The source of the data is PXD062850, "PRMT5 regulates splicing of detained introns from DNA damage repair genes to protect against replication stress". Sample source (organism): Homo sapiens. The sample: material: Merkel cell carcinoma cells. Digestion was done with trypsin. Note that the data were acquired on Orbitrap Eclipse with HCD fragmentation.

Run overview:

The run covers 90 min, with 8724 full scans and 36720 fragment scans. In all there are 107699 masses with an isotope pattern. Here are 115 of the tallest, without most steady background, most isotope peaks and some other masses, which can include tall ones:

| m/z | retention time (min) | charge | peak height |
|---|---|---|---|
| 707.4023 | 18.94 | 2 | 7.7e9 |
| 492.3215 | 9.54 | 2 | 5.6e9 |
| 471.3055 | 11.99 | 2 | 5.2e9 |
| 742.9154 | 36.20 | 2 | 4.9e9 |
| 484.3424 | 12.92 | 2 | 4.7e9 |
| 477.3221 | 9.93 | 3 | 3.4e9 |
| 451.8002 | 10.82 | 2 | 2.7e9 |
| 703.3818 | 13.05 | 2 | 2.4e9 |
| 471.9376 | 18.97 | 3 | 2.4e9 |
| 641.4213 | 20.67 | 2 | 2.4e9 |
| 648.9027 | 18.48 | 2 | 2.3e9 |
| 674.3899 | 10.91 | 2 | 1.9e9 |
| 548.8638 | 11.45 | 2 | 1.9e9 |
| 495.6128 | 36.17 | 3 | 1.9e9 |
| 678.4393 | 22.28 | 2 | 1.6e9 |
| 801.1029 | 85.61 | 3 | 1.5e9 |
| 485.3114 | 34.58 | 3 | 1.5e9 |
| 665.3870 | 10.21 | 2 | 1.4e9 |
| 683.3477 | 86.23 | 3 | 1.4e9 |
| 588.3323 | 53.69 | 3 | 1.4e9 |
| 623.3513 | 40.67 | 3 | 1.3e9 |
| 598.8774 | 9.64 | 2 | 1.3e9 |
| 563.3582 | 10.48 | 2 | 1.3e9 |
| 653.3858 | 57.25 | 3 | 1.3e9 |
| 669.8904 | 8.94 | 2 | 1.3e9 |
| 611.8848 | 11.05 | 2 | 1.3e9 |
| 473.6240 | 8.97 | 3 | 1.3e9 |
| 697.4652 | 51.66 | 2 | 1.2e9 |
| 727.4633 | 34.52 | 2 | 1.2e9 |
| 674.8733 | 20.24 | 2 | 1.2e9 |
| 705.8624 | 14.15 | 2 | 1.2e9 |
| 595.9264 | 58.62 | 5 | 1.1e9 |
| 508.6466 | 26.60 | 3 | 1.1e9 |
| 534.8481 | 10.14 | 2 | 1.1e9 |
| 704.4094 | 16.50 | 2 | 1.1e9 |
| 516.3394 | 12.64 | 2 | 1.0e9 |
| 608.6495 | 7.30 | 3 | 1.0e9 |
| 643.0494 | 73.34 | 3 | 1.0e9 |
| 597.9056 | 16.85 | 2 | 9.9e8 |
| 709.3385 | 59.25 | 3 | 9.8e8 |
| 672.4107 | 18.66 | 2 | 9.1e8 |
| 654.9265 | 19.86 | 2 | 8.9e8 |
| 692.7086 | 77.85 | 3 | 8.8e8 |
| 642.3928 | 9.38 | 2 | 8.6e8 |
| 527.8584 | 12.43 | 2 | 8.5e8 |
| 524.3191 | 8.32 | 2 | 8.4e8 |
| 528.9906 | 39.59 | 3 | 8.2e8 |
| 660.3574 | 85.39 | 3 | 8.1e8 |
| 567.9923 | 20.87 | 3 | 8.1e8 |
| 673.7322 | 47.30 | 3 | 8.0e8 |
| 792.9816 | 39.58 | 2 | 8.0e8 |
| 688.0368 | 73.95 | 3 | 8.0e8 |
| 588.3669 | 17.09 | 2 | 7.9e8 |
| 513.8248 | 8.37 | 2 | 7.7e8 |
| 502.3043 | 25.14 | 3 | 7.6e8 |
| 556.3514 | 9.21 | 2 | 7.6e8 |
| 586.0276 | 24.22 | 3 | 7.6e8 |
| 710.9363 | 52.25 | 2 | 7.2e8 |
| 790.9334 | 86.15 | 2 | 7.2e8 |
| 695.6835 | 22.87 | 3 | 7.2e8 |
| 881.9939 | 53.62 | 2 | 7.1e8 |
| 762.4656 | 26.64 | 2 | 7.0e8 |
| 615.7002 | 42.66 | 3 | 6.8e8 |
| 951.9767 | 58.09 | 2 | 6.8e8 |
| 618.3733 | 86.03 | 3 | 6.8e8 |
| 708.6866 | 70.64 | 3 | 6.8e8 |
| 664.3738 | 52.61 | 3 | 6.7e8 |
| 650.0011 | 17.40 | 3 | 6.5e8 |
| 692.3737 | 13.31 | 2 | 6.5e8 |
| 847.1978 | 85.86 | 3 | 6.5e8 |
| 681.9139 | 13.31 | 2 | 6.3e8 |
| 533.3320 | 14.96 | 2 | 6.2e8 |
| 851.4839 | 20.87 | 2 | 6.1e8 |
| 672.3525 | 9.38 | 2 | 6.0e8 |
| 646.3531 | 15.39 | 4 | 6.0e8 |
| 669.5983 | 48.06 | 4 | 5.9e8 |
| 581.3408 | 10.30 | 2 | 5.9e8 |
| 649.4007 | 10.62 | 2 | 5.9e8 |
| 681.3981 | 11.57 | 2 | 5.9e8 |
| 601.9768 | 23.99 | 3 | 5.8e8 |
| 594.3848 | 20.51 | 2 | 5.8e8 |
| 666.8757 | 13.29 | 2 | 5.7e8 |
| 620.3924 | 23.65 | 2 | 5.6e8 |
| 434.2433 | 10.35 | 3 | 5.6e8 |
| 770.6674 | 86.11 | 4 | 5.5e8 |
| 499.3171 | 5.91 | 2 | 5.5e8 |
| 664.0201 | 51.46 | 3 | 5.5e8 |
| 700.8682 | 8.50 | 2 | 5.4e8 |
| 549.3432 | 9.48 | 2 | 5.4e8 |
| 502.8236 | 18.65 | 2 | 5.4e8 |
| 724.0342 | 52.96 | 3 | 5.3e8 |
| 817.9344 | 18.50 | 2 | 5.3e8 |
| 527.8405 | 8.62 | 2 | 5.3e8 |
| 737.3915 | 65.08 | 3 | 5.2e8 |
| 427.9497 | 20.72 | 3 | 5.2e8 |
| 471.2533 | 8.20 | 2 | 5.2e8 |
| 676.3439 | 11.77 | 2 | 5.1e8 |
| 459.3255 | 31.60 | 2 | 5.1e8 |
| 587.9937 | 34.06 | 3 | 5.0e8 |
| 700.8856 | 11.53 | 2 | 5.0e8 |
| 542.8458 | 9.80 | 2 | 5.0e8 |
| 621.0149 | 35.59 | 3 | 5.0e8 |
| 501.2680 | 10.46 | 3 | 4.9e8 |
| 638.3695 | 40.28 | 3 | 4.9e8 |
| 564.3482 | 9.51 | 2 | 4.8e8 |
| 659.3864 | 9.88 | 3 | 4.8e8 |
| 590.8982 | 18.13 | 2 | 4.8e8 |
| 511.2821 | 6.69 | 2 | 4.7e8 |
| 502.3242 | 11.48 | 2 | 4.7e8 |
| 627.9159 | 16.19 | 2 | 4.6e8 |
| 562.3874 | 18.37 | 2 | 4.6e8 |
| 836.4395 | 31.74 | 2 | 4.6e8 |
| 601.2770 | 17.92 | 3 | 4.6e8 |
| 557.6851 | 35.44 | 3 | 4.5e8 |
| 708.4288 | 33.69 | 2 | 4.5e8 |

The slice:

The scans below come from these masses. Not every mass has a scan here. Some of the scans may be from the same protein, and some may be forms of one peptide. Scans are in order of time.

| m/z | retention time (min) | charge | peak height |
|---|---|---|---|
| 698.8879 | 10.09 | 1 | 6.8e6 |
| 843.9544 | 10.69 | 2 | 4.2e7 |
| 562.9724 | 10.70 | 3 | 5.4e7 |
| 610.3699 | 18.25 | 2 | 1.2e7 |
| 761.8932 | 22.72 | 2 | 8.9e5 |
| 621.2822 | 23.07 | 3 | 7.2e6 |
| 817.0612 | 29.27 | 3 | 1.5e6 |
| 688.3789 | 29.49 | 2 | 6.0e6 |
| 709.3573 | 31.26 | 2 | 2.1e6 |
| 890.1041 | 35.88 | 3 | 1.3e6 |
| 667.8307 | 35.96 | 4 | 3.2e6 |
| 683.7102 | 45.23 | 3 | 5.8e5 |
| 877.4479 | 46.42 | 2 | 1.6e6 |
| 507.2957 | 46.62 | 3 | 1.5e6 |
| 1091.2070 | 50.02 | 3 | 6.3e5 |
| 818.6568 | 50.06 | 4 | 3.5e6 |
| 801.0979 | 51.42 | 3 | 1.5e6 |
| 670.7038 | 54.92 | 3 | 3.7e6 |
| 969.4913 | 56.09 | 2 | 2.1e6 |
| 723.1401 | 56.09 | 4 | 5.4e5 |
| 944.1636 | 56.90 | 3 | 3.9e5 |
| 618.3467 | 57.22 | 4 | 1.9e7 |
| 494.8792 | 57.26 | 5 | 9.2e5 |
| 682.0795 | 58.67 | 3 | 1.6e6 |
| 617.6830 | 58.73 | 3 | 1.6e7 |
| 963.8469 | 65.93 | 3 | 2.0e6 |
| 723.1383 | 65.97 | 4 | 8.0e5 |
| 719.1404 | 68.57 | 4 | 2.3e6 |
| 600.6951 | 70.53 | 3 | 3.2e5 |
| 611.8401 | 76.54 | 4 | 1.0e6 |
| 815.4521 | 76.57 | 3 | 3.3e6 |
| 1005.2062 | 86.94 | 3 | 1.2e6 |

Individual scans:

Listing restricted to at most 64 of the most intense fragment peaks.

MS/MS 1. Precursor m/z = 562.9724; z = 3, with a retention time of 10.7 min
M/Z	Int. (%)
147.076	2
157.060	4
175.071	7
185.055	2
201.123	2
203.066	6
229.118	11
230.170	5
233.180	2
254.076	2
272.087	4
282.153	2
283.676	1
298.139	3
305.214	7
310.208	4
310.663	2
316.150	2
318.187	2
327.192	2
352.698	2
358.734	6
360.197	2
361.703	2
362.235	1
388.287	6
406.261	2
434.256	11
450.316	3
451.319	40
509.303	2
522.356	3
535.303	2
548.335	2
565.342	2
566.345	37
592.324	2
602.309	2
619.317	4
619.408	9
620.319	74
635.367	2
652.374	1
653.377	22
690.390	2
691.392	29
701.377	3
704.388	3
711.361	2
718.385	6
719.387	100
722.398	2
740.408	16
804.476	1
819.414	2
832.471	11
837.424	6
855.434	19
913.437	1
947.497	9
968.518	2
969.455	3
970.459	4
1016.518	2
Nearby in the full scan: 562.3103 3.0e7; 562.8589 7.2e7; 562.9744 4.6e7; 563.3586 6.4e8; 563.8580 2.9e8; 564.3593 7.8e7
Assigned peaks:
| m/z | ion |
|---|---|
| 451.319 | y1 |
| 566.345 | y2 |
| 283.676 | y2^2 |
| 653.377 | y3 |
| 327.192 | y3^2 |
| 740.408 | y4 |
| 855.434 | y5 |
| 968.518 | y6 |
| 434.256 | b1 |
| 620.319 | b3 |
| 719.387 | b4 |
| 832.471 | b5 |
| 947.497 | b6 |
| 548.335 | y2-18 |
| 635.367 | y3-18 |
| 318.187 | y3-18^2 |
| 722.398 | y4-18 |
| 361.703 | y4-18^2 |
| 837.424 | y5-18 |
| 602.309 | b3-18 |
| 701.377 | b4-18 |
| 1016.518 | b7-18 |
| 406.261 | a1 |
| 535.303 | a2 |
| 592.324 | a3 |
| 691.392 | a4 |
| 804.476 | a5 |
| 147.076 | int. SS-28 |
| 157.060 | int. SS-18 |
| 175.071 | int. SS |
| 185.055 | int. DS-18 |
| 201.123 | int. ID-28 |
| 203.066 | int. DS |
| 229.118 | int. ID |
| 298.139 | int. IDS-18 |
| 316.150 | int. IDS |
| 305.214 | whole tag |
Top candidate: (+304.21)-EEGVIDSSDK(+304.21) (confident, 99%)
Protein: Eukaryotic translation initiation factor 5 (EIF5, P55010)

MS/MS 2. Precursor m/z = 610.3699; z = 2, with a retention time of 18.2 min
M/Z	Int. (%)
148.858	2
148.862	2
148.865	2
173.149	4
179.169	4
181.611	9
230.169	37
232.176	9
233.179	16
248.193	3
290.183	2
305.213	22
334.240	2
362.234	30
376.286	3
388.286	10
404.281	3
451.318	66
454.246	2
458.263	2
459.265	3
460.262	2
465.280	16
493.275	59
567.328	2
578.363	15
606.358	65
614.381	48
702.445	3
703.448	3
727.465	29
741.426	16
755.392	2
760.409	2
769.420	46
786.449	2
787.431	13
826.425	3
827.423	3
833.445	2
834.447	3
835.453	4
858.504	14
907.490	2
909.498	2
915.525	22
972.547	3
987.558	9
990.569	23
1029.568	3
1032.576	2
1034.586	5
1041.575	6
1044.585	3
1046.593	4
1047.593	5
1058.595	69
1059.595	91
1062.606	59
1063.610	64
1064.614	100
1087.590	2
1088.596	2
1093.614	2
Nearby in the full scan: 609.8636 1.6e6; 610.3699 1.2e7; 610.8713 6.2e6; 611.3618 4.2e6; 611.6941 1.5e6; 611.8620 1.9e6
Assigned peaks: -
Top candidate: not identified

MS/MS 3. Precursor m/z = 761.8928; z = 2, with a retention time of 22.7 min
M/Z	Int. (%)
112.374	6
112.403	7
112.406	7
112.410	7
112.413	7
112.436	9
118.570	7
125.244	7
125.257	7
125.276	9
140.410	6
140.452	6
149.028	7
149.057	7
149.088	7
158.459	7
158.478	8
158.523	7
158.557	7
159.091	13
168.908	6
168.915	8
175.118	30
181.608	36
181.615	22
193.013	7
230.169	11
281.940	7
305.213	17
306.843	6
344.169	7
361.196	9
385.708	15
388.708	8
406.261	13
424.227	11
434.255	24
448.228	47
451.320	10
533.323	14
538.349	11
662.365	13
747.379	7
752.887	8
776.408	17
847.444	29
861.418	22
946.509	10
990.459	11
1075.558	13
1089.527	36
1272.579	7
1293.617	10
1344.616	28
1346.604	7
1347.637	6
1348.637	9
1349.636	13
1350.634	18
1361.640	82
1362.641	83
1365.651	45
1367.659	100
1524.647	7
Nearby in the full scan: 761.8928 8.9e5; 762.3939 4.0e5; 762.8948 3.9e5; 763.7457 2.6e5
Assigned peaks:
| m/z | ion |
|---|---|
| 175.118 | y1 |
| 361.196 | y2 |
| 448.228 | y3 |
| 747.379 | y6 |
| 861.418 | y7 |
| 990.459 | y8 |
| 1089.527 | y9 |
| 434.255 | b1 |
| 533.323 | b2 |
| 662.365 | b3 |
| 776.408 | b4 |
| 847.444 | b5 |
| 946.509 | b6 |
| 1075.558 | b7 |
| 344.169 | y2-17 |
| 406.261 | a1 |
| 752.887 | p-18^2 |
| 159.091 | imm(W) |
| 305.213 | whole tag |
Top candidate: (+304.21)-EVENAVESWR (confident, 99%)
Protein: F-actin-capping protein subunit alpha-2 (CAPZA2, P47755)

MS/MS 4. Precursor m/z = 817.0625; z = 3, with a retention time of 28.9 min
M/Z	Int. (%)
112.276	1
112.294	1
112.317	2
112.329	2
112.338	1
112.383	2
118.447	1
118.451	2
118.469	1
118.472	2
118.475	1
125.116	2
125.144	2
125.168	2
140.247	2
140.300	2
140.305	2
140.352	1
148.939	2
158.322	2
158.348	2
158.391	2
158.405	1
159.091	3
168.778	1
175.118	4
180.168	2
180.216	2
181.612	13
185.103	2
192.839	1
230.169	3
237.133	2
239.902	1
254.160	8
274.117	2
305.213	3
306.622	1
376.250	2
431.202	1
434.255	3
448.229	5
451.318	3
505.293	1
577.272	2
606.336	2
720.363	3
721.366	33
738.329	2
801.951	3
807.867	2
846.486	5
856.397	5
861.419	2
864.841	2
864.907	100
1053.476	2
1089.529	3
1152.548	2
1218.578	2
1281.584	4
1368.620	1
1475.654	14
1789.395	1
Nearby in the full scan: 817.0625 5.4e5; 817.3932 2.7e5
Compared with scan 3, the neutral mass is about 926.39 Da heavier. Shared peaks include scan 3's b1, y1, y3, y7 and y9.
Assigned peaks:
| m/z | ion |
|---|---|
| 175.118 | y1 |
| 448.229 | y3 |
| 577.272 | y4 |
| 861.419 | y7 |
| 1089.529 | y9 |
| 1218.578 | y10 |
| 1475.654 | y12 |
| 738.329 | y12^2 |
| 864.907 | y14^2 |
| 434.255 | b1 |
| 505.293 | b2 |
| 606.336 | b3 |
| 721.366 | b4 |
| 431.202 | y3-17 |
| 807.867 | y13-17^2 |
| 856.397 | y14-17^2 |
| 254.160 | int. PR |
| 274.117 | int. SW |
| 159.091 | imm(W) |
| 305.213 | whole tag |
Top candidate: (+304.21)-EATDPRPC(+57.02)EVENAVESWR (confident, 99%)
Protein: F-actin-capping protein subunit alpha-2 (CAPZA2, P47755)

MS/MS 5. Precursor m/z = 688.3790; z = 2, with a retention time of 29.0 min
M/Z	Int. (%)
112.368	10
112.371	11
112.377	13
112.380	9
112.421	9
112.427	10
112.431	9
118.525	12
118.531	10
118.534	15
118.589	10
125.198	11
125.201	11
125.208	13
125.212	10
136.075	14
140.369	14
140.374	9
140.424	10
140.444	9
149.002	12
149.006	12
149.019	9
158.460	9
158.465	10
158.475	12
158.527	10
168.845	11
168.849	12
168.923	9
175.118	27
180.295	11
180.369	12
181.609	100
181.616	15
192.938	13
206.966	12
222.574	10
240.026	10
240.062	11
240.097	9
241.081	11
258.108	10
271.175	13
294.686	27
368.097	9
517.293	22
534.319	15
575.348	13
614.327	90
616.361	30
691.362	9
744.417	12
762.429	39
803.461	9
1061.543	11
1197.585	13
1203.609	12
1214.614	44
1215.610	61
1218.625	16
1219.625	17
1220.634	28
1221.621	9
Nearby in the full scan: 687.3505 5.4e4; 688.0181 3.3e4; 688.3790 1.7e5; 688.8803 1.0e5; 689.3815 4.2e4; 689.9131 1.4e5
Assigned peaks:
| m/z | ion |
|---|---|
| 175.118 | y1 |
| 614.327 | y4 |
| 534.319 | b3 |
| 762.429 | b5 |
| 271.175 | y2-17 |
| 744.417 | b5-18 |
| 136.075 | imm(Y) |
Top candidate: (+304.21)-SAAIDYYLR (unlikely, 30%)
Protein: Mitochondrial import inner membrane translocase subunit Tim22 (TIMM22, Q9Y584), if the peptide is right

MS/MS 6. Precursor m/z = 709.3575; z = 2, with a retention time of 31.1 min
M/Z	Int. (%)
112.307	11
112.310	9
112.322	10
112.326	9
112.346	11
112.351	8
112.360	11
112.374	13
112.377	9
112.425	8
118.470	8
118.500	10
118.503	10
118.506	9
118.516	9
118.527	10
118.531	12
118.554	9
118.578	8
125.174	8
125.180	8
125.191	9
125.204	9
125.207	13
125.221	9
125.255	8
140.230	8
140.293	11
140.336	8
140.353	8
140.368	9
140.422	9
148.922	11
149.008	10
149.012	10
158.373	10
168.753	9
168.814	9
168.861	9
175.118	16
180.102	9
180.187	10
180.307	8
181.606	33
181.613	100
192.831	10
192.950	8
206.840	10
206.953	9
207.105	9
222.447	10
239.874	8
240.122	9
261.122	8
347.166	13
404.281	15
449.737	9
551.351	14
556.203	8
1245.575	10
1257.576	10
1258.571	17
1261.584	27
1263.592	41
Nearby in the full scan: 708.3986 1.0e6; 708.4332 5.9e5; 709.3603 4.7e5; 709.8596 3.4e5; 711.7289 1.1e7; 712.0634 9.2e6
Assigned peaks:
| m/z | ion |
|---|---|
| 175.118 | y1 |
| 347.166 | y3 |
| 404.281 | b1 |
| 551.351 | b2 |
Top candidate: (+304.21)-VFPYMEGDR (probable, 90%)
Protein: Histone-lysine N-methyltransferase NSD2 (NSD2, O96028)

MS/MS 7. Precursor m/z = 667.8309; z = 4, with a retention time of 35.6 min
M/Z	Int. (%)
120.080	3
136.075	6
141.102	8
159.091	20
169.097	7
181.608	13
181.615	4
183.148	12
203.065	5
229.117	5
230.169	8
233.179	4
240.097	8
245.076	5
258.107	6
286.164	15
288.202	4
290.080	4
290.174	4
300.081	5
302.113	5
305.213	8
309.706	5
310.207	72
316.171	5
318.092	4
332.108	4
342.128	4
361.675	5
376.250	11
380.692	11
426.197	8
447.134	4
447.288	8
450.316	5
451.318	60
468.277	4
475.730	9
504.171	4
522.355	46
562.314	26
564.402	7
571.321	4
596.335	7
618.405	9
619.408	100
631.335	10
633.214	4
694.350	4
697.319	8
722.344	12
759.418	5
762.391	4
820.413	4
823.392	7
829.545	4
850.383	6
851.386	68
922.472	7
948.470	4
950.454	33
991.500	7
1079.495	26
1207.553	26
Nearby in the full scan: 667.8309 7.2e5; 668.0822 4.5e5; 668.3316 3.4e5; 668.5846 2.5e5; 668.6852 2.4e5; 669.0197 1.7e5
Assigned peaks:
| m/z | ion |
|---|---|
| 451.318 | y1 |
| 522.355 | y2 |
| 619.408 | y3 |
| 310.207 | y3^2 |
| 829.545 | y5 |
| 376.250 | b1 |
| 447.288 | b2 |
| 562.314 | b3 |
| 722.344 | b4 |
| 851.386 | b5 |
| 950.454 | b6 |
| 1079.495 | b7 |
| 1207.553 | b8 |
| 694.350 | a4 |
| 823.392 | a5 |
| 141.102 | int. PA-28 |
| 169.097 | int. PA |
| 203.065 | int. DS |
| 229.117 | int. EV |
| 240.097 | int. EQ-18 |
| 245.076 | int. DE |
| 258.107 | int. EQ |
| 290.080 | int. C(+57.02)E |
| 300.081 | int. DSD-18 |
| 302.113 | int. WD |
| 318.092 | int. DSD |
| 332.108 | int. SDE |
| 342.128 | int. DEP |
| 447.134 | int. DSDE |
| 504.171 | int. DC(+57.02)EV |
| 159.091 | imm(W) |
| 305.213 | whole tag |
Top candidate: (+304.21)-AADC(+57.02)EVEQWDSDEPIPAK(+304.21) (confident, 99%)
Protein: Glyoxylate reductase/hydroxypyruvate reductase (GRHPR, Q9UBQ7)

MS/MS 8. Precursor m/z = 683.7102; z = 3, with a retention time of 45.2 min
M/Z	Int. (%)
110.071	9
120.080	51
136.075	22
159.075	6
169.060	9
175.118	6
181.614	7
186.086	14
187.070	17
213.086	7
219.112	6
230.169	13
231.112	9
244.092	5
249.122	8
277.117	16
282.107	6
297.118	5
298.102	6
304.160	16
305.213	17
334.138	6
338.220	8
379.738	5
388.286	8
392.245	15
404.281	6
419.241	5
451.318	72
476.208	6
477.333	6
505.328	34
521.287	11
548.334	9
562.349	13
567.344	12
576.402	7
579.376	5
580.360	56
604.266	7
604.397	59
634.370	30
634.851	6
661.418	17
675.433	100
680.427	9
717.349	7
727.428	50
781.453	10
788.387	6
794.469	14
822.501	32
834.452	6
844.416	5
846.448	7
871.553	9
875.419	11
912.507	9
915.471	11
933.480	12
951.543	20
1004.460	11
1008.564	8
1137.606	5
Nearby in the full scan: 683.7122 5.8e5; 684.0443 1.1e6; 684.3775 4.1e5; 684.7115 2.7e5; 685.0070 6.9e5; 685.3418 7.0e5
Assigned peaks:
| m/z | ion |
|---|---|
| 451.318 | y1 |
| 580.360 | y2 |
| 727.428 | y3 |
| 912.507 | y5 |
| 392.245 | b1 |
| 505.328 | b2 |
| 604.397 | b3 |
| 675.433 | b4 |
| 822.501 | b5 |
| 951.543 | b6 |
| 1008.564 | b7 |
| 1137.606 | b8 |
| 562.349 | y2-18 |
| 419.241 | y4-18^2 |
| 477.333 | a2 |
| 576.402 | a3 |
| 159.075 | int. EG-28 |
| 169.060 | int. EG-18 |
| 186.086 | int. GQ |
| 187.070 | int. EG |
| 219.112 | int. AF |
| 244.092 | int. GEG |
| 249.122 | int. FE-28 |
| 277.117 | int. FE |
| 334.138 | int. FEG |
| 120.080 | imm(F) |
| 305.213 | whole tag |
Top candidate: (+304.21)-SLVAFEGEGQFEK(+304.21) (confident, 99%)
Protein: Histone-lysine N-methyltransferase NSD2 (NSD2, O96028)

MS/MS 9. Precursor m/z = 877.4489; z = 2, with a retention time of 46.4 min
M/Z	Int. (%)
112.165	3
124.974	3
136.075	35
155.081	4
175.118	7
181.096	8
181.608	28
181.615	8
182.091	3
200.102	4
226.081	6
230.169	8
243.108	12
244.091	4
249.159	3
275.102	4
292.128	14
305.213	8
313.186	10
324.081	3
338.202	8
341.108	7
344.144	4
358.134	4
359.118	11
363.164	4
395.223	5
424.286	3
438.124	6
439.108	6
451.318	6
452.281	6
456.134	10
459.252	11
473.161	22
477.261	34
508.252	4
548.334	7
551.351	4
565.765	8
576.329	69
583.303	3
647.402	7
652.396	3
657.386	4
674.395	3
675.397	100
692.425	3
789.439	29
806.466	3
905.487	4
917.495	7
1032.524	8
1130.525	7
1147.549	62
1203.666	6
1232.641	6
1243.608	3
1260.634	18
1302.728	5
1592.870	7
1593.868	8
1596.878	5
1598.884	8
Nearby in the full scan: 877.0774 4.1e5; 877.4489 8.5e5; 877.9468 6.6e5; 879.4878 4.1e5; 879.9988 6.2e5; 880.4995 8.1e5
Assigned peaks:
| m/z | ion |
|---|---|
| 477.261 | b2 |
| 576.329 | b3 |
| 675.397 | b4 |
| 789.439 | b5 |
| 917.495 | b6 |
| 1032.524 | b7 |
| 1147.549 | b8 |
| 1260.634 | b9 |
| 313.186 | y3-18 |
| 459.252 | b2-18 |
| 657.386 | b4-18 |
| 1130.525 | b8-17 |
| 1243.608 | b9-17 |
| 548.334 | a3 |
| 647.402 | a4 |
| 1232.641 | a9 |
| 200.102 | int. QA |
| 243.108 | int. NQ |
| 244.091 | int. QD |
| 292.128 | int. YQ |
| 344.144 | int. DDL |
| 358.134 | int. NQD |
| 359.118 | int. QDD |
| 363.164 | int. YQA |
| 473.161 | int. NQDD |
| 136.075 | imm(Y) |
| 305.213 | whole tag |
Top candidate: (+304.21)-GDVVNQDDLYQAL (confident, 99%)
Protein: Glyoxylate reductase/hydroxypyruvate reductase (GRHPR, Q9UBQ7)

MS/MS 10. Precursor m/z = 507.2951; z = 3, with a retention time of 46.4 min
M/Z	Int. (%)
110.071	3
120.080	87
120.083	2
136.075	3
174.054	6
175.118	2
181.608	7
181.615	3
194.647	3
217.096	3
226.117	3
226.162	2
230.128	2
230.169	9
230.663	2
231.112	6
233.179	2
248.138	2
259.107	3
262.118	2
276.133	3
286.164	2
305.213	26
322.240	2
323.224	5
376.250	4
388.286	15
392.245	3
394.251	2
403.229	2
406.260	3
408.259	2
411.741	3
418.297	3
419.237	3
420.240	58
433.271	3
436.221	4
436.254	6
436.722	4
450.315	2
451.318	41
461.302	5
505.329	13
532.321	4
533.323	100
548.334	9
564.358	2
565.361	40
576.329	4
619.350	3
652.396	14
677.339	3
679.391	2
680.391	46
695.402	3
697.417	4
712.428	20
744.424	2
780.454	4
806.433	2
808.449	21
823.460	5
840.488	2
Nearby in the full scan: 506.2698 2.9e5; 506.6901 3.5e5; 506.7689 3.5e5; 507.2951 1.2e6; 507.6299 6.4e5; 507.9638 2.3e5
Assigned peaks:
| m/z | ion |
|---|---|
| 451.318 | y1 |
| 226.162 | y1^2 |
| 565.361 | y2 |
| 712.428 | y3 |
| 840.488 | y4 |
| 420.240 | b1 |
| 533.323 | b2 |
| 680.391 | b3 |
| 808.449 | b4 |
| 548.334 | y2-17 |
| 695.402 | y3-17 |
| 823.460 | y4-17 |
| 392.245 | a1 |
| 505.329 | a2 |
| 652.396 | a3 |
| 780.454 | a4 |
| 248.138 | int. FQ-28 |
| 262.118 | int. FN |
| 276.133 | int. FQ |
| 120.080 | imm(F) |
| 305.213 | whole tag |
Top candidate: (+304.21)-DLFQFNK(+304.21) (confident, 99%)
Protein: LLGL scribble cell polarity complex component 2 (LLGL2, Q6P1M3)

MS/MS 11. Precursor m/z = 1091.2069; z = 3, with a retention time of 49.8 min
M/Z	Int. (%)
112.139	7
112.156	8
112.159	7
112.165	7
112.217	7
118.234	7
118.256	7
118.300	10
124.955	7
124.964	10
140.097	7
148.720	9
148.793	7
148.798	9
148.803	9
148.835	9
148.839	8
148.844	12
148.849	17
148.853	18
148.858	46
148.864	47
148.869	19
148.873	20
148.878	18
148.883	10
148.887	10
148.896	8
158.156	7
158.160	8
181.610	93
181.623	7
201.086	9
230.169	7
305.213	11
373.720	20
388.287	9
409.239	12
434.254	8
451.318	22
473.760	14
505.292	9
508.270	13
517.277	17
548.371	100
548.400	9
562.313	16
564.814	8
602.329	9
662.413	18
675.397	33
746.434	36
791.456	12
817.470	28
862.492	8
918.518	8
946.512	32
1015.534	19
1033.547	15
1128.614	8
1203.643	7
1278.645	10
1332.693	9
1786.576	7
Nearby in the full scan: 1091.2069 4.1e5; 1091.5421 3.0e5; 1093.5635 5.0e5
Assigned peaks:
| m/z | ion |
|---|---|
| 451.318 | y1 |
| 548.371 | y2 |
| 662.413 | y3 |
| 791.456 | y4 |
| 862.492 | y5 |
| 1278.645 | y9 |
| 434.254 | b1 |
| 505.292 | b2 |
| 562.313 | b3 |
| 675.397 | b4 |
| 746.434 | b5 |
| 817.470 | b6 |
| 946.512 | b7 |
| 1033.547 | b8 |
| 1203.643 | b10 |
| 1332.693 | b11 |
| 1015.534 | b8-18 |
| 1128.614 | b9-18 |
| 918.518 | a7 |
| 305.213 | whole tag |
Top candidate: (+304.21)-EAGIAAESLGEMAESSGVSEEAAENPK(+304.21) (confident, 99%)
Protein: Histone-lysine N-methyltransferase NSD2 (NSD2, O96028)

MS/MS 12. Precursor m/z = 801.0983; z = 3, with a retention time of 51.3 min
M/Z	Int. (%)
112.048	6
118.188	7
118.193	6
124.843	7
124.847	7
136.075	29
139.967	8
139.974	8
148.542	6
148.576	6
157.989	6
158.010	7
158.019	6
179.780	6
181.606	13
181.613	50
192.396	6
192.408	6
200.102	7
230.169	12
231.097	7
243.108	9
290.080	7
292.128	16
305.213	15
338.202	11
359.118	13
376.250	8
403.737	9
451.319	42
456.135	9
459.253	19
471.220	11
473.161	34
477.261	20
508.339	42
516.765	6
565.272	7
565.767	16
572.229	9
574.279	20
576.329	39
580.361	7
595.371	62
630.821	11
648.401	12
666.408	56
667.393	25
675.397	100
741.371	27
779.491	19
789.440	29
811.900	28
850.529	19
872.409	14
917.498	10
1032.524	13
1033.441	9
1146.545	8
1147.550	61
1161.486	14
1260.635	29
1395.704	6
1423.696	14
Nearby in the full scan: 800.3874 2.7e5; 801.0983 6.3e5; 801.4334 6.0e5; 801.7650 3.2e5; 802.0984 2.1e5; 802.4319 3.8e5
Relative to scan 9, this peptide measures about 647.39 Da heavier. Recurring here: scan 9's b2, b3, b4, b5, b6, b7, b8 and b9.
Assigned peaks:
| m/z | ion |
|---|---|
| 451.319 | y1 |
| 508.339 | y2 |
| 595.371 | y3 |
| 666.408 | y4 |
| 779.491 | y5 |
| 850.529 | y6 |
| 477.261 | b2 |
| 576.329 | b3 |
| 675.397 | b4 |
| 789.440 | b5 |
| 917.498 | b6 |
| 1032.524 | b7 |
| 1147.550 | b8 |
| 1260.635 | b9 |
| 1423.696 | b10 |
| 648.401 | y4-18 |
| 459.253 | b2-18 |
| 1395.704 | a10 |
| 200.102 | int. QA |
| 243.108 | int. NQ |
| 292.128 | int. YQ |
| 359.118 | int. QDD |
| 473.161 | int. NQDD |
| 136.075 | imm(Y) |
| 305.213 | whole tag |
Top candidate: (+304.21)-GDVVNQDDLYQALASGK(+304.21) (confident, 99%)
Protein: Glyoxylate reductase/hydroxypyruvate reductase (GRHPR, Q9UBQ7)

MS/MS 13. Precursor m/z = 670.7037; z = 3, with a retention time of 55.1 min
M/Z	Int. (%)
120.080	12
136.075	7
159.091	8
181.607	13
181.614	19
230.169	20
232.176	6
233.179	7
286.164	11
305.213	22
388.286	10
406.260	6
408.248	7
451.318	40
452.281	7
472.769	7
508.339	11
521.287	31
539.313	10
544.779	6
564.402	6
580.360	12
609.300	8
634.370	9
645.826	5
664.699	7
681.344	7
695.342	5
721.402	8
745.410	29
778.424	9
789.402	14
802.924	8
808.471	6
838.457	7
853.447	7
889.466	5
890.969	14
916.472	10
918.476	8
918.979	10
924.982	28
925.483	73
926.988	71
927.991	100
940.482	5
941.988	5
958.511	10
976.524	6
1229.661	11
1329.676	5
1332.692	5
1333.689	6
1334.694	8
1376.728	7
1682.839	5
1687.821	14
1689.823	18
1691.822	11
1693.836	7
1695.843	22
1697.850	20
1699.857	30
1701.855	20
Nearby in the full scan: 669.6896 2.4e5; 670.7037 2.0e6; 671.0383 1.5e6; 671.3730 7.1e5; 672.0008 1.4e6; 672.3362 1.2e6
Assigned peaks:
| m/z | ion |
|---|---|
| 451.318 | y1 |
| 508.339 | y2 |
| 472.769 | y6^2 |
| 1229.661 | y9 |
| 1376.728 | y10 |
| 745.410 | y11^2 |
| 802.924 | y12^2 |
| 406.260 | b1 |
| 521.287 | b2 |
| 634.370 | b3 |
| 838.457 | b5 |
| 664.699 | p-18^3 |
| 120.080 | imm(F) |
| 305.213 | whole tag |
Top candidate: (+304.21)-TDIFGVEETAIGK(+304.21) with a sodium ion in place of a proton (+21.982 Da) (unlocalised) (probable, 90%)
Protein: Splicing factor 3A subunit 1 (SF3A1, Q15459)

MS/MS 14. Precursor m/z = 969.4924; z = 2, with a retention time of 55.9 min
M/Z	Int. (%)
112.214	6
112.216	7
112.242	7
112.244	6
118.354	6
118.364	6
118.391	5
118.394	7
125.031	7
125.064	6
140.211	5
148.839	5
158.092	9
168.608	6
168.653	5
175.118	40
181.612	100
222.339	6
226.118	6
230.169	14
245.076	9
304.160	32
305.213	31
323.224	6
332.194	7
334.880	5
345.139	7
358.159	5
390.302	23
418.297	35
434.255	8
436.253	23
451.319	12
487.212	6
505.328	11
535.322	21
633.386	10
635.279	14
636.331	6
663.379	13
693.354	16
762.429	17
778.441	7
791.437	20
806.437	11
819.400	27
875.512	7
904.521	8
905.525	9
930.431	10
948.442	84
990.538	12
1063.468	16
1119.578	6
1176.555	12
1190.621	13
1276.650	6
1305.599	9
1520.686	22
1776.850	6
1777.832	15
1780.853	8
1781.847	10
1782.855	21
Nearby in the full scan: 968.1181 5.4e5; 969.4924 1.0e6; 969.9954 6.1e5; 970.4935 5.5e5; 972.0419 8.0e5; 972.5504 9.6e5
Assigned peaks:
| m/z | ion |
|---|---|
| 175.118 | y1 |
| 304.160 | y2 |
| 635.279 | y5 |
| 819.400 | y7 |
| 948.442 | y8 |
| 1063.468 | y9 |
| 1176.555 | y10 |
| 1305.599 | y11 |
| 1520.686 | y13 |
| 418.297 | b1 |
| 505.328 | b2 |
| 633.386 | b3 |
| 762.429 | b4 |
| 875.512 | b5 |
| 990.538 | b6 |
| 1119.578 | b7 |
| 1190.621 | b8 |
| 158.092 | y1-17 |
| 487.212 | y4-17 |
| 930.431 | y8-18 |
| 390.302 | a1 |
| 245.076 | int. DE |
| 345.139 | int. SQE |
| 358.159 | int. ELD |
| 305.213 | whole tag |
Top candidate: (+304.21)-LSQELDEAIMAEER (confident, 99%)
Protein: Protein PIMREG (PIMREG, Q9BSJ6)

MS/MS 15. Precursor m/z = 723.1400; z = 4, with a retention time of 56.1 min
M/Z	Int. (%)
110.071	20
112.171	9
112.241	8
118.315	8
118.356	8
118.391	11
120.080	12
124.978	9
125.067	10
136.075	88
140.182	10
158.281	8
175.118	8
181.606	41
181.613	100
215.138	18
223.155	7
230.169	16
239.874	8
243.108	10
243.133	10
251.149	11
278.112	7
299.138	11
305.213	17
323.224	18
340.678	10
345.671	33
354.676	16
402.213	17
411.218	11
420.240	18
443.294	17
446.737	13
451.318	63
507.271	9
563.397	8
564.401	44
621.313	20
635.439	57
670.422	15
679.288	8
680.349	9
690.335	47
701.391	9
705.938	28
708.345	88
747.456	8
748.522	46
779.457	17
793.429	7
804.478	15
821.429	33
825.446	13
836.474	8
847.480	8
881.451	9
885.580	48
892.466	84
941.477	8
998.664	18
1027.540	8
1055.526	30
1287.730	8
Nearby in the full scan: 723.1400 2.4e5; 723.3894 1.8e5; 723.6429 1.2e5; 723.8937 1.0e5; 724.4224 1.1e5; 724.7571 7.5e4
Assigned peaks:
| m/z | ion |
|---|---|
| 451.318 | y1 |
| 564.401 | y2 |
| 635.439 | y3 |
| 748.522 | y4 |
| 885.580 | y5 |
| 443.294 | y5^2 |
| 998.664 | y6 |
| 670.422 | y10^2 |
| 705.938 | y11^2 |
| 779.457 | y12^2 |
| 836.474 | y13^2 |
| 420.240 | b1 |
| 507.271 | b2 |
| 621.313 | b3 |
| 708.345 | b4 |
| 821.429 | b5 |
| 892.466 | b6 |
| 1055.526 | b7 |
| 747.456 | y12-64^2 |
| 804.478 | y13-64^2 |
| 690.335 | b4-18 |
| 680.349 | a4 |
| 793.429 | a5 |
| 1027.540 | a7 |
| 223.155 | int. IH-28 |
| 243.108 | int. ANG |
| 251.149 | int. IH |
| 278.112 | int. YN |
| 110.071 | imm(H) |
| 136.075 | imm(Y) |
| 305.213 | whole tag |
Top candidate: (+304.21)-DSNSLAYYNM(+15.99)ANGAVIHLALK(+304.21) (confident, 99%)
Protein: Splicing factor 3A subunit 1 (SF3A1, Q15459)

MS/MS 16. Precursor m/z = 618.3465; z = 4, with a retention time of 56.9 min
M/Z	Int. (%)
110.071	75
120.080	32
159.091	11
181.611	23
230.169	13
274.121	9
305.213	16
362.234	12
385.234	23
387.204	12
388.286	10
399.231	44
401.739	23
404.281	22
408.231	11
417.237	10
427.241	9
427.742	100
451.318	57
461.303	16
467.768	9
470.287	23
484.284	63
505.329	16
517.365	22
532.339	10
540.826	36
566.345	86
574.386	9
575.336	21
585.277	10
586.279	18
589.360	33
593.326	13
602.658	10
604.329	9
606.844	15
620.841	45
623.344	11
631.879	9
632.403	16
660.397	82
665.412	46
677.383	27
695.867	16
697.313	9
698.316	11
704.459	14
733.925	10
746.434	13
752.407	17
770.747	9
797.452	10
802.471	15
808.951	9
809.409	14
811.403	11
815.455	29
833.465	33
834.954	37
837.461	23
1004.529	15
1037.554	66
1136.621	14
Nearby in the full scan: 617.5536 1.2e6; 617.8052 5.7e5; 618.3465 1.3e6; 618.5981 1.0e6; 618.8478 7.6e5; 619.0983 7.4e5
Assigned peaks:
| m/z | ion |
|---|---|
| 451.318 | y1 |
| 566.345 | y2 |
| 665.412 | y3 |
| 802.471 | y4 |
| 401.739 | y4^2 |
| 1004.529 | y6 |
| 695.867 | y9^2 |
| 752.407 | y10^2 |
| 808.951 | y11^2 |
| 837.461 | y12^2 |
| 604.329 | y13^3 |
| 362.234 | b1 |
| 461.303 | b2 |
| 532.339 | b3 |
| 589.360 | b4 |
| 660.397 | b5 |
| 797.452 | b6 |
| 399.231 | b6^2 |
| 427.742 | b7^2 |
| 484.284 | b8^2 |
| 540.826 | b9^2 |
| 620.841 | b10^2 |
| 677.383 | b11^2 |
| 733.925 | b12^2 |
| 834.954 | b14^2 |
| 602.658 | b15^3 |
| 606.844 | y8-18^2 |
| 632.403 | a5 |
| 274.121 | int. LC(+57.02) |
| 387.204 | int. LLC(+57.02) |
| 110.071 | imm(H) |
| 305.213 | whole tag |
Top candidate: (+304.21)-GVAGAHGLLC(+57.02)LLSDHVDK(+304.21) (confident, 99%)
Protein: Glyoxylate reductase/hydroxypyruvate reductase (GRHPR, Q9UBQ7)

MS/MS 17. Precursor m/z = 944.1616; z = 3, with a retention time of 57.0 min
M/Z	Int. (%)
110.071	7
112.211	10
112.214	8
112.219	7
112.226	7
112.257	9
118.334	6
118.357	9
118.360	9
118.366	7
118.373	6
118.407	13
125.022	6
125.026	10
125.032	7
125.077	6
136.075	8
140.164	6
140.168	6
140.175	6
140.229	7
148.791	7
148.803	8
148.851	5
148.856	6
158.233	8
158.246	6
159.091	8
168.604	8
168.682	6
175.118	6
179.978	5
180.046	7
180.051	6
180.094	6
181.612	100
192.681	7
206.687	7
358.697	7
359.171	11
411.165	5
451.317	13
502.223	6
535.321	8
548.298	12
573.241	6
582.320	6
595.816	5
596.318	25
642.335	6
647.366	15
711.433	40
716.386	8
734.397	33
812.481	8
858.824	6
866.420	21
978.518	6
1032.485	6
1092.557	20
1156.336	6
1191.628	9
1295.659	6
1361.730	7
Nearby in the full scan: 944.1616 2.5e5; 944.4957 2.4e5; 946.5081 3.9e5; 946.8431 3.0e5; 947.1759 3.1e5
Assigned peaks:
| m/z | ion |
|---|---|
| 451.317 | y1 |
| 711.433 | y3 |
| 812.481 | y4 |
| 642.335 | y8^2 |
| 548.298 | b2 |
| 647.366 | b3 |
| 734.397 | b4 |
| 978.518 | b6 |
| 1092.557 | b7 |
| 1191.628 | b8 |
| 1361.730 | b10 |
| 716.386 | b4-18 |
| 359.171 | int. PFN |
| 110.071 | imm(H) |
| 136.075 | imm(Y) |
| 159.091 | imm(W) |
Top candidate: (+304.21)-QDVSPFNVVAWHGNYTPYK(+304.21) (confident, 99%)
Protein: Homogentisate 1,2-dioxygenase (HGD, Q93099)

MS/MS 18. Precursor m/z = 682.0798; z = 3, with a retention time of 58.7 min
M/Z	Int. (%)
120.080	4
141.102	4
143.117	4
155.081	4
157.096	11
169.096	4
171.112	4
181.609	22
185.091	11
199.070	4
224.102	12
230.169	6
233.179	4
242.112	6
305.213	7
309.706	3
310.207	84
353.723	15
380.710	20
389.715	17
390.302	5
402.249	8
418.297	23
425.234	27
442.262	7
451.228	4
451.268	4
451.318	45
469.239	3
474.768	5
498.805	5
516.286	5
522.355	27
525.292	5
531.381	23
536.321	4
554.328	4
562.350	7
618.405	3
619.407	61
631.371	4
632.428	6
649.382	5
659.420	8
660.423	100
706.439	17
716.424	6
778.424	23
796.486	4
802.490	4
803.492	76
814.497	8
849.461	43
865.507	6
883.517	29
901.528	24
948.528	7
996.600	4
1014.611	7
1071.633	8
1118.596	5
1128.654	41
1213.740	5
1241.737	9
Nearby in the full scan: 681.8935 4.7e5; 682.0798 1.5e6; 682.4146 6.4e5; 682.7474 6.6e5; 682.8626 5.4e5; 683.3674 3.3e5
Assigned peaks:
| m/z | ion |
|---|---|
| 451.318 | y1 |
| 522.355 | y2 |
| 619.407 | y3 |
| 310.207 | y3^2 |
| 706.439 | y4 |
| 353.723 | y4^2 |
| 803.492 | y5 |
| 402.249 | y5^2 |
| 418.297 | b1 |
| 531.381 | b2 |
| 660.423 | b3 |
| 814.497 | b5 |
| 901.528 | b6 |
| 1014.611 | b7 |
| 1071.633 | b8 |
| 1128.654 | b9 |
| 1241.737 | b10 |
| 796.486 | b5-18 |
| 883.517 | b6-18 |
| 996.600 | b7-18 |
| 390.302 | a1 |
| 632.428 | a3 |
| 1213.740 | a10 |
| 141.102 | int. PA-28 |
| 143.117 | int. LG-28 |
| 155.081 | int. PG |
| 157.096 | int. PS-28 |
| 169.096 | int. PA |
| 171.112 | int. LG |
| 185.091 | int. PS |
| 224.102 | int. PGS-18 |
| 242.112 | int. PGS |
| 469.239 | int. PGSLGG |
| 305.213 | whole tag |
Top candidate: (+304.21)-LLEPGSLGGIPSPAK(+304.21) (confident, 99%)
Protein: Mitochondrial import inner membrane translocase subunit Tim22 (TIMM22, Q9Y584)

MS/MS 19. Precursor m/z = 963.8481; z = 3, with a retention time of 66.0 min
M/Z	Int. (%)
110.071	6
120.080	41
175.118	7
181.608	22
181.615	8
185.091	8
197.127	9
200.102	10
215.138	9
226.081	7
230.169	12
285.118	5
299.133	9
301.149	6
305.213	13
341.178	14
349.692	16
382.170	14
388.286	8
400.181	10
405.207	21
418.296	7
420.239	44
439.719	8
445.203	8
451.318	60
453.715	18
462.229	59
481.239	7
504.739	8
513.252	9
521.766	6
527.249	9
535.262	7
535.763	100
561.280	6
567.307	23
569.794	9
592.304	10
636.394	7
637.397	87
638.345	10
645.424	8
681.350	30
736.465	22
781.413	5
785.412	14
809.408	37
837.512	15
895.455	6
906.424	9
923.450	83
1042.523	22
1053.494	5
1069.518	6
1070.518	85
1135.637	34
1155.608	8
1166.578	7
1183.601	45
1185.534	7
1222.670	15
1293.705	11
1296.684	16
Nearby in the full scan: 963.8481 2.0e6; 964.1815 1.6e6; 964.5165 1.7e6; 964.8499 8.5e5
Assigned peaks:
| m/z | ion |
|---|---|
| 451.318 | y1 |
| 637.397 | y2 |
| 736.465 | y3 |
| 837.512 | y4 |
| 1135.637 | y7 |
| 1222.670 | y8 |
| 1293.705 | y9 |
| 420.239 | b1 |
| 567.307 | b2 |
| 681.350 | b3 |
| 809.408 | b4 |
| 923.450 | b5 |
| 1070.518 | b6 |
| 1183.601 | b7 |
| 1296.684 | b8 |
| 638.345 | y9-18^2 |
| 906.424 | b5-17 |
| 1053.494 | b6-17 |
| 1166.578 | b7-17 |
| 781.413 | a4 |
| 895.455 | a5 |
| 1042.523 | a6 |
| 1155.608 | a7 |
| 185.091 | int. SP |
| 197.127 | int. LT-18 |
| 200.102 | int. AQ |
| 215.138 | int. LT |
| 299.133 | int. PSN |
| 301.149 | int. TAQ |
| 400.181 | int. PSNT |
| 120.080 | imm(F) |
| 305.213 | whole tag |
Top candidate: (+304.21)-DFNQNFILTAQASPSNTVWK(+304.21) (confident, 99%)
Protein: NTF2-related export protein 1 (NXT1, Q9UKK6)

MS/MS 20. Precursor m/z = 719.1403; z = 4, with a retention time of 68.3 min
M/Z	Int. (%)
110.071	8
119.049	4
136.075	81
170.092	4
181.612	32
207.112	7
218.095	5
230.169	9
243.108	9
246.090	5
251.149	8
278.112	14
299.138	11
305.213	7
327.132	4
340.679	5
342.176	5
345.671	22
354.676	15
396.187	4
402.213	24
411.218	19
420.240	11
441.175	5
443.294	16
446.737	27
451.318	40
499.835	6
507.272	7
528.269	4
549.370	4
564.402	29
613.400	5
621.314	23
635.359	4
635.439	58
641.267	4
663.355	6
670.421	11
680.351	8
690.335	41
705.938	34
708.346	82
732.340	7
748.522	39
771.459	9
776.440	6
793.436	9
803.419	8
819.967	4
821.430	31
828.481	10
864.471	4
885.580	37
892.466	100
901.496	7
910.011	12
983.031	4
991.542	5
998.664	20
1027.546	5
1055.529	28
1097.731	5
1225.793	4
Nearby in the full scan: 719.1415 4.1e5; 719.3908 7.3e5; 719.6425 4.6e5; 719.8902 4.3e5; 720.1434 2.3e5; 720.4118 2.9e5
Relative to scan 15, this peptide measures about 16.00 Da lighter. The peaks in common include scan 15's y2, y3, y4, y5, y5^2, y6, y10^2 and y11^2. Shifted by that mass, divided by the ion's charge: scan 15's y12^2 to 771.459, y13^2 to 828.481.
Assigned peaks:
| m/z | ion |
|---|---|
| 451.318 | y1 |
| 564.402 | y2 |
| 635.439 | y3 |
| 748.522 | y4 |
| 885.580 | y5 |
| 443.294 | y5^2 |
| 998.664 | y6 |
| 499.835 | y6^2 |
| 1097.731 | y7 |
| 549.370 | y7^2 |
| 1225.793 | y9 |
| 613.400 | y9^2 |
| 670.421 | y10^2 |
| 705.938 | y11^2 |
| 771.459 | y12^2 |
| 828.481 | y13^2 |
| 910.011 | y14^2 |
| 991.542 | y15^2 |
| 420.240 | b1 |
| 507.272 | b2 |
| 621.314 | b3 |
| 708.346 | b4 |
| 821.430 | b5 |
| 892.466 | b6 |
| 1055.529 | b7 |
| 819.967 | y13-17^2 |
| 901.496 | y14-17^2 |
| 983.031 | y15-17^2 |
| 690.335 | b4-18 |
| 803.419 | b5-18 |
| 680.351 | a4 |
| 793.436 | a5 |
| 864.471 | a6 |
| 218.095 | int. NM-28 |
| 243.108 | int. ANG |
| 246.090 | int. NM |
| 251.149 | int. IH |
| 278.112 | int. YN |
| 299.138 | int. YY-28 |
| 327.132 | int. YY |
| 342.176 | int. NGAV |
| 441.175 | int. YYN |
| 110.071 | imm(H) |
| 136.075 | imm(Y) |
| 305.213 | whole tag |
Top candidate: (+304.21)-DSNSLAYYNMANGAVIHLALK(+304.21) (confident, 99%)
Protein: Splicing factor 3A subunit 1 (SF3A1, Q15459)

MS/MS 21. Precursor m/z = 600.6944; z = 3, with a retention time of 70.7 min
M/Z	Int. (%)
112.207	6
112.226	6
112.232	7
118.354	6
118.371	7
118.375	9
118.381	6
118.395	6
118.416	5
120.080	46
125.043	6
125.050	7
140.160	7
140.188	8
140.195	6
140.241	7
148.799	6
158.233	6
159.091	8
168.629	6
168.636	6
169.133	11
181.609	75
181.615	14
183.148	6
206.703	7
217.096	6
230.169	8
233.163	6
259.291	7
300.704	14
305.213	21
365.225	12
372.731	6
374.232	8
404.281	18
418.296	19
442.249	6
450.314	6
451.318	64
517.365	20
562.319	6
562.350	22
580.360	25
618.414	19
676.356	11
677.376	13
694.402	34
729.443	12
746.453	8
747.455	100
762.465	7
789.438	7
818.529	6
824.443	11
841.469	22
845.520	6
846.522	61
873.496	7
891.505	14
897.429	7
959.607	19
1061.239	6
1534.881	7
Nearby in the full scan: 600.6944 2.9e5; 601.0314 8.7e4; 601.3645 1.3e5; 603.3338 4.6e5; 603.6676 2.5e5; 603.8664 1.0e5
Assigned peaks:
| m/z | ion |
|---|---|
| 451.318 | y1 |
| 580.360 | y2 |
| 694.402 | y3 |
| 841.469 | y4 |
| 404.281 | b1 |
| 517.365 | b2 |
| 618.414 | b3 |
| 747.455 | b4 |
| 846.522 | b5 |
| 959.607 | b6 |
| 562.350 | y2-18 |
| 677.376 | y3-17 |
| 824.443 | y4-17 |
| 729.443 | b4-18 |
| 818.529 | a5 |
| 120.080 | imm(F) |
| 305.213 | whole tag |
Top candidate: (+304.21)-VLTEVLFNEK(+304.21) (confident, 99%)
Protein: Eukaryotic translation initiation factor 5 (EIF5, P55010)

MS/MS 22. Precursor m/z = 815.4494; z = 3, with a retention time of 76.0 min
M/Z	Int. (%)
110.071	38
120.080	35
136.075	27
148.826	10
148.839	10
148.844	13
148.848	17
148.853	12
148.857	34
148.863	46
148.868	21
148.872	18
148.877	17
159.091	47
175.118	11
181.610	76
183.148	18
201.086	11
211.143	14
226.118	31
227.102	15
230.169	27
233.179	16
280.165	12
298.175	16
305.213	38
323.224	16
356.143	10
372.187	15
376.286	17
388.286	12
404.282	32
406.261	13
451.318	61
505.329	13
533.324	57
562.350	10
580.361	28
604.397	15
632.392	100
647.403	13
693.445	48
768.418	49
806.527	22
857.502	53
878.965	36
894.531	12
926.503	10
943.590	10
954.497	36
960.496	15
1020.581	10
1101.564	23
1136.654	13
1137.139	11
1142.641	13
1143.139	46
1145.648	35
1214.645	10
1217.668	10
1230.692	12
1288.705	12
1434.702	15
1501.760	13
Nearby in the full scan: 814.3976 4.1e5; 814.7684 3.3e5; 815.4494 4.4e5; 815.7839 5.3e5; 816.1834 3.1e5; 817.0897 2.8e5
Assigned peaks:
| m/z | ion |
|---|---|
| 451.318 | y1 |
| 580.361 | y2 |
| 693.445 | y3 |
| 806.527 | y4 |
| 943.590 | y5 |
| 1230.692 | y8 |
| 404.282 | b1 |
| 768.418 | b4 |
| 954.497 | b5 |
| 1101.564 | b6 |
| 1214.645 | b7 |
| 1501.760 | b10 |
| 562.350 | y2-18 |
| 376.286 | a1 |
| 926.503 | a5 |
| 110.071 | imm(H) |
| 120.080 | imm(F) |
| 136.075 | imm(Y) |
| 159.091 | imm(W) |
| 305.213 | whole tag |
Top candidate: (+304.21)-VNSYWFITADHLIEK(+304.21) (confident, 99%)
Protein: Adenosine 5'-monophosphoramidase HINT3 (HINT3, Q9NQE9)

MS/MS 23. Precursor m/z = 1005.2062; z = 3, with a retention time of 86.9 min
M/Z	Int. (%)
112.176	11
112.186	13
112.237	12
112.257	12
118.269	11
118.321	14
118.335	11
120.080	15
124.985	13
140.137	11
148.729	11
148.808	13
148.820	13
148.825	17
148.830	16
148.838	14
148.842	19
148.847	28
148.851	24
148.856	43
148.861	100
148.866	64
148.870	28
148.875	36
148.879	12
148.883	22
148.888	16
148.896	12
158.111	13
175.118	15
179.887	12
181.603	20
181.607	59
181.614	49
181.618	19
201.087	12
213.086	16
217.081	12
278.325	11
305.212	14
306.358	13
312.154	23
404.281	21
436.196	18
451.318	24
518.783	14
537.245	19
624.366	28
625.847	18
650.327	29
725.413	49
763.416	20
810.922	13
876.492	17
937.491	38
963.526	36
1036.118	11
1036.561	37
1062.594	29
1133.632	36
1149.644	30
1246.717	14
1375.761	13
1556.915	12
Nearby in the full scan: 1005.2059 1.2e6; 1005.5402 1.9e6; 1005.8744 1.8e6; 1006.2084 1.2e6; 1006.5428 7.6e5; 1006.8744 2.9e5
Assigned peaks:
| m/z | ion |
|---|---|
| 175.118 | y1 |
| 436.196 | y3 |
| 537.245 | y4 |
| 650.327 | y5 |
| 763.416 | y6 |
| 876.492 | y7 |
| 963.526 | y8 |
| 1062.594 | y9 |
| 1133.632 | y10 |
| 1246.717 | y11 |
| 1375.761 | y12 |
| 404.281 | b1 |
| 624.366 | b3 |
| 725.413 | b4 |
| 937.491 | b6 |
| 1036.561 | b7 |
| 1149.644 | b8 |
| 312.154 | int. PDV |
| 305.212 | whole tag |
Top candidate: (+304.21)-VGYTPDVLTDTTAELAVSLLLTTC(+57.02)R (confident, 99%)
Protein: Glyoxylate reductase/hydroxypyruvate reductase (GRHPR, Q9UBQ7)

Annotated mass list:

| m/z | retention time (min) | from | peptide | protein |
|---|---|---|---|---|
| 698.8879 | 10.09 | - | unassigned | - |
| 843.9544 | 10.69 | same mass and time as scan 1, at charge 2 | (+304.21)-EEGVIDSSDK(+304.21) | EIF5 |
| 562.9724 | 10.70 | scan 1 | (+304.21)-EEGVIDSSDK(+304.21) | EIF5 |
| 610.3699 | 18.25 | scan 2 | unassigned | - |
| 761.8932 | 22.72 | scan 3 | (+304.21)-EVENAVESWR | CAPZA2 |
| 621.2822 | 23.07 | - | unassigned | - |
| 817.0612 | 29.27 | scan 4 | (+304.21)-EATDPRPC(+57.02)EVENAVESWR | CAPZA2 |
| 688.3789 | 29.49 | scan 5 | (+304.21)-SAAIDYYLR (only a guess) | TIMM22, if the peptide is right |
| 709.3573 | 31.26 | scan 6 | (+304.21)-VFPYMEGDR | NSD2 |
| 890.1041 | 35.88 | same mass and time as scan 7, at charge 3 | (+304.21)-AADC(+57.02)EVEQWDSDEPIPAK(+304.21) | GRHPR |
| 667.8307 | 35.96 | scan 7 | (+304.21)-AADC(+57.02)EVEQWDSDEPIPAK(+304.21) | GRHPR |
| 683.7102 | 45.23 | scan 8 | (+304.21)-SLVAFEGEGQFEK(+304.21) | NSD2 |
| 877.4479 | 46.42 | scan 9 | (+304.21)-GDVVNQDDLYQAL | GRHPR |
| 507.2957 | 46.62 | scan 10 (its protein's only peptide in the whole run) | (+304.21)-DLFQFNK(+304.21) | LLGL2 (rests on one peptide) |
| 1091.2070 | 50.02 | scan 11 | (+304.21)-EAGIAAESLGEMAESSGVSEEAAENPK(+304.21) | NSD2 |
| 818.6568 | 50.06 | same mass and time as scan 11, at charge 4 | (+304.21)-EAGIAAESLGEMAESSGVSEEAAENPK(+304.21) | NSD2 |
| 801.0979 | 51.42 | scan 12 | (+304.21)-GDVVNQDDLYQALASGK(+304.21) | GRHPR |
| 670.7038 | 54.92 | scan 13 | (+304.21)-TDIFGVEETAIGK(+304.21) plus a sodium ion in place of a proton (+21.982 Da), site not determined | SF3A1 |
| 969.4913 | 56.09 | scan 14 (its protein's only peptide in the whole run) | (+304.21)-LSQELDEAIMAEER | PIMREG (rests on one peptide) |
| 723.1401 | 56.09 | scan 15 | (+304.21)-DSNSLAYYNM(+15.99)ANGAVIHLALK(+304.21) | SF3A1 |
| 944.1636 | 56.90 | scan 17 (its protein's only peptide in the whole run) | (+304.21)-QDVSPFNVVAWHGNYTPYK(+304.21) | HGD (rests on one peptide) |
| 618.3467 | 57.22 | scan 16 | (+304.21)-GVAGAHGLLC(+57.02)LLSDHVDK(+304.21) | GRHPR |
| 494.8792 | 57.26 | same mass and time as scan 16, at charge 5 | (+304.21)-GVAGAHGLLC(+57.02)LLSDHVDK(+304.21) | GRHPR |
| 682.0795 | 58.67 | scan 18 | (+304.21)-LLEPGSLGGIPSPAK(+304.21) | TIMM22 |
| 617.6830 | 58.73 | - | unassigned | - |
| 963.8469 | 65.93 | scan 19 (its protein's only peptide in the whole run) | (+304.21)-DFNQNFILTAQASPSNTVWK(+304.21) | NXT1 (rests on one peptide) |
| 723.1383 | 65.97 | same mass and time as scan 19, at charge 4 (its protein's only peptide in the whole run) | (+304.21)-DFNQNFILTAQASPSNTVWK(+304.21) | NXT1 (rests on one peptide) |
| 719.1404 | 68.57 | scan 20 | (+304.21)-DSNSLAYYNMANGAVIHLALK(+304.21) | SF3A1 |
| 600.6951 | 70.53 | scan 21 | (+304.21)-VLTEVLFNEK(+304.21) | EIF5 |
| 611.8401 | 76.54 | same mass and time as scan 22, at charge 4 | (+304.21)-VNSYWFITADHLIEK(+304.21) | HINT3 |
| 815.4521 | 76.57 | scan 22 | (+304.21)-VNSYWFITADHLIEK(+304.21) | HINT3 |
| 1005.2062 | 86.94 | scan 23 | (+304.21)-VGYTPDVLTDTTAELAVSLLLTTC(+57.02)R | GRHPR |

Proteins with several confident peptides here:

- Scans 1 and 21: 2 peptides of Eukaryotic translation initiation factor 5 (EIF5, P55010). These scans cover residues 252-261 and 279-288 of its 431 residues.
- Scans 3 and 4: 2 peptides of F-actin-capping protein subunit alpha-2 (CAPZA2, P47755). These scans cover residues 104-121 of its 286 residues.
- Scans 6, 8 and 11: 3 peptides of Histone-lysine N-methyltransferase NSD2 (NSD2, O96028). These scans cover residues 280-292, 362-388 and 936-944 of its 1365 residues.
- Scans 7, 9, 12, 16 and 23: 5 peptides of Glyoxylate reductase/hydroxypyruvate reductase (GRHPR, Q9UBQ7). These scans cover residues 26-43, 48-65, 100-124 and 246-262 of its 328 residues.
- Scans 13, 15 and 20: 2 peptides of Splicing factor 3A subunit 1 (SF3A1, Q15459). These scans cover residues 474-486 and 766-786 of its 793 residues.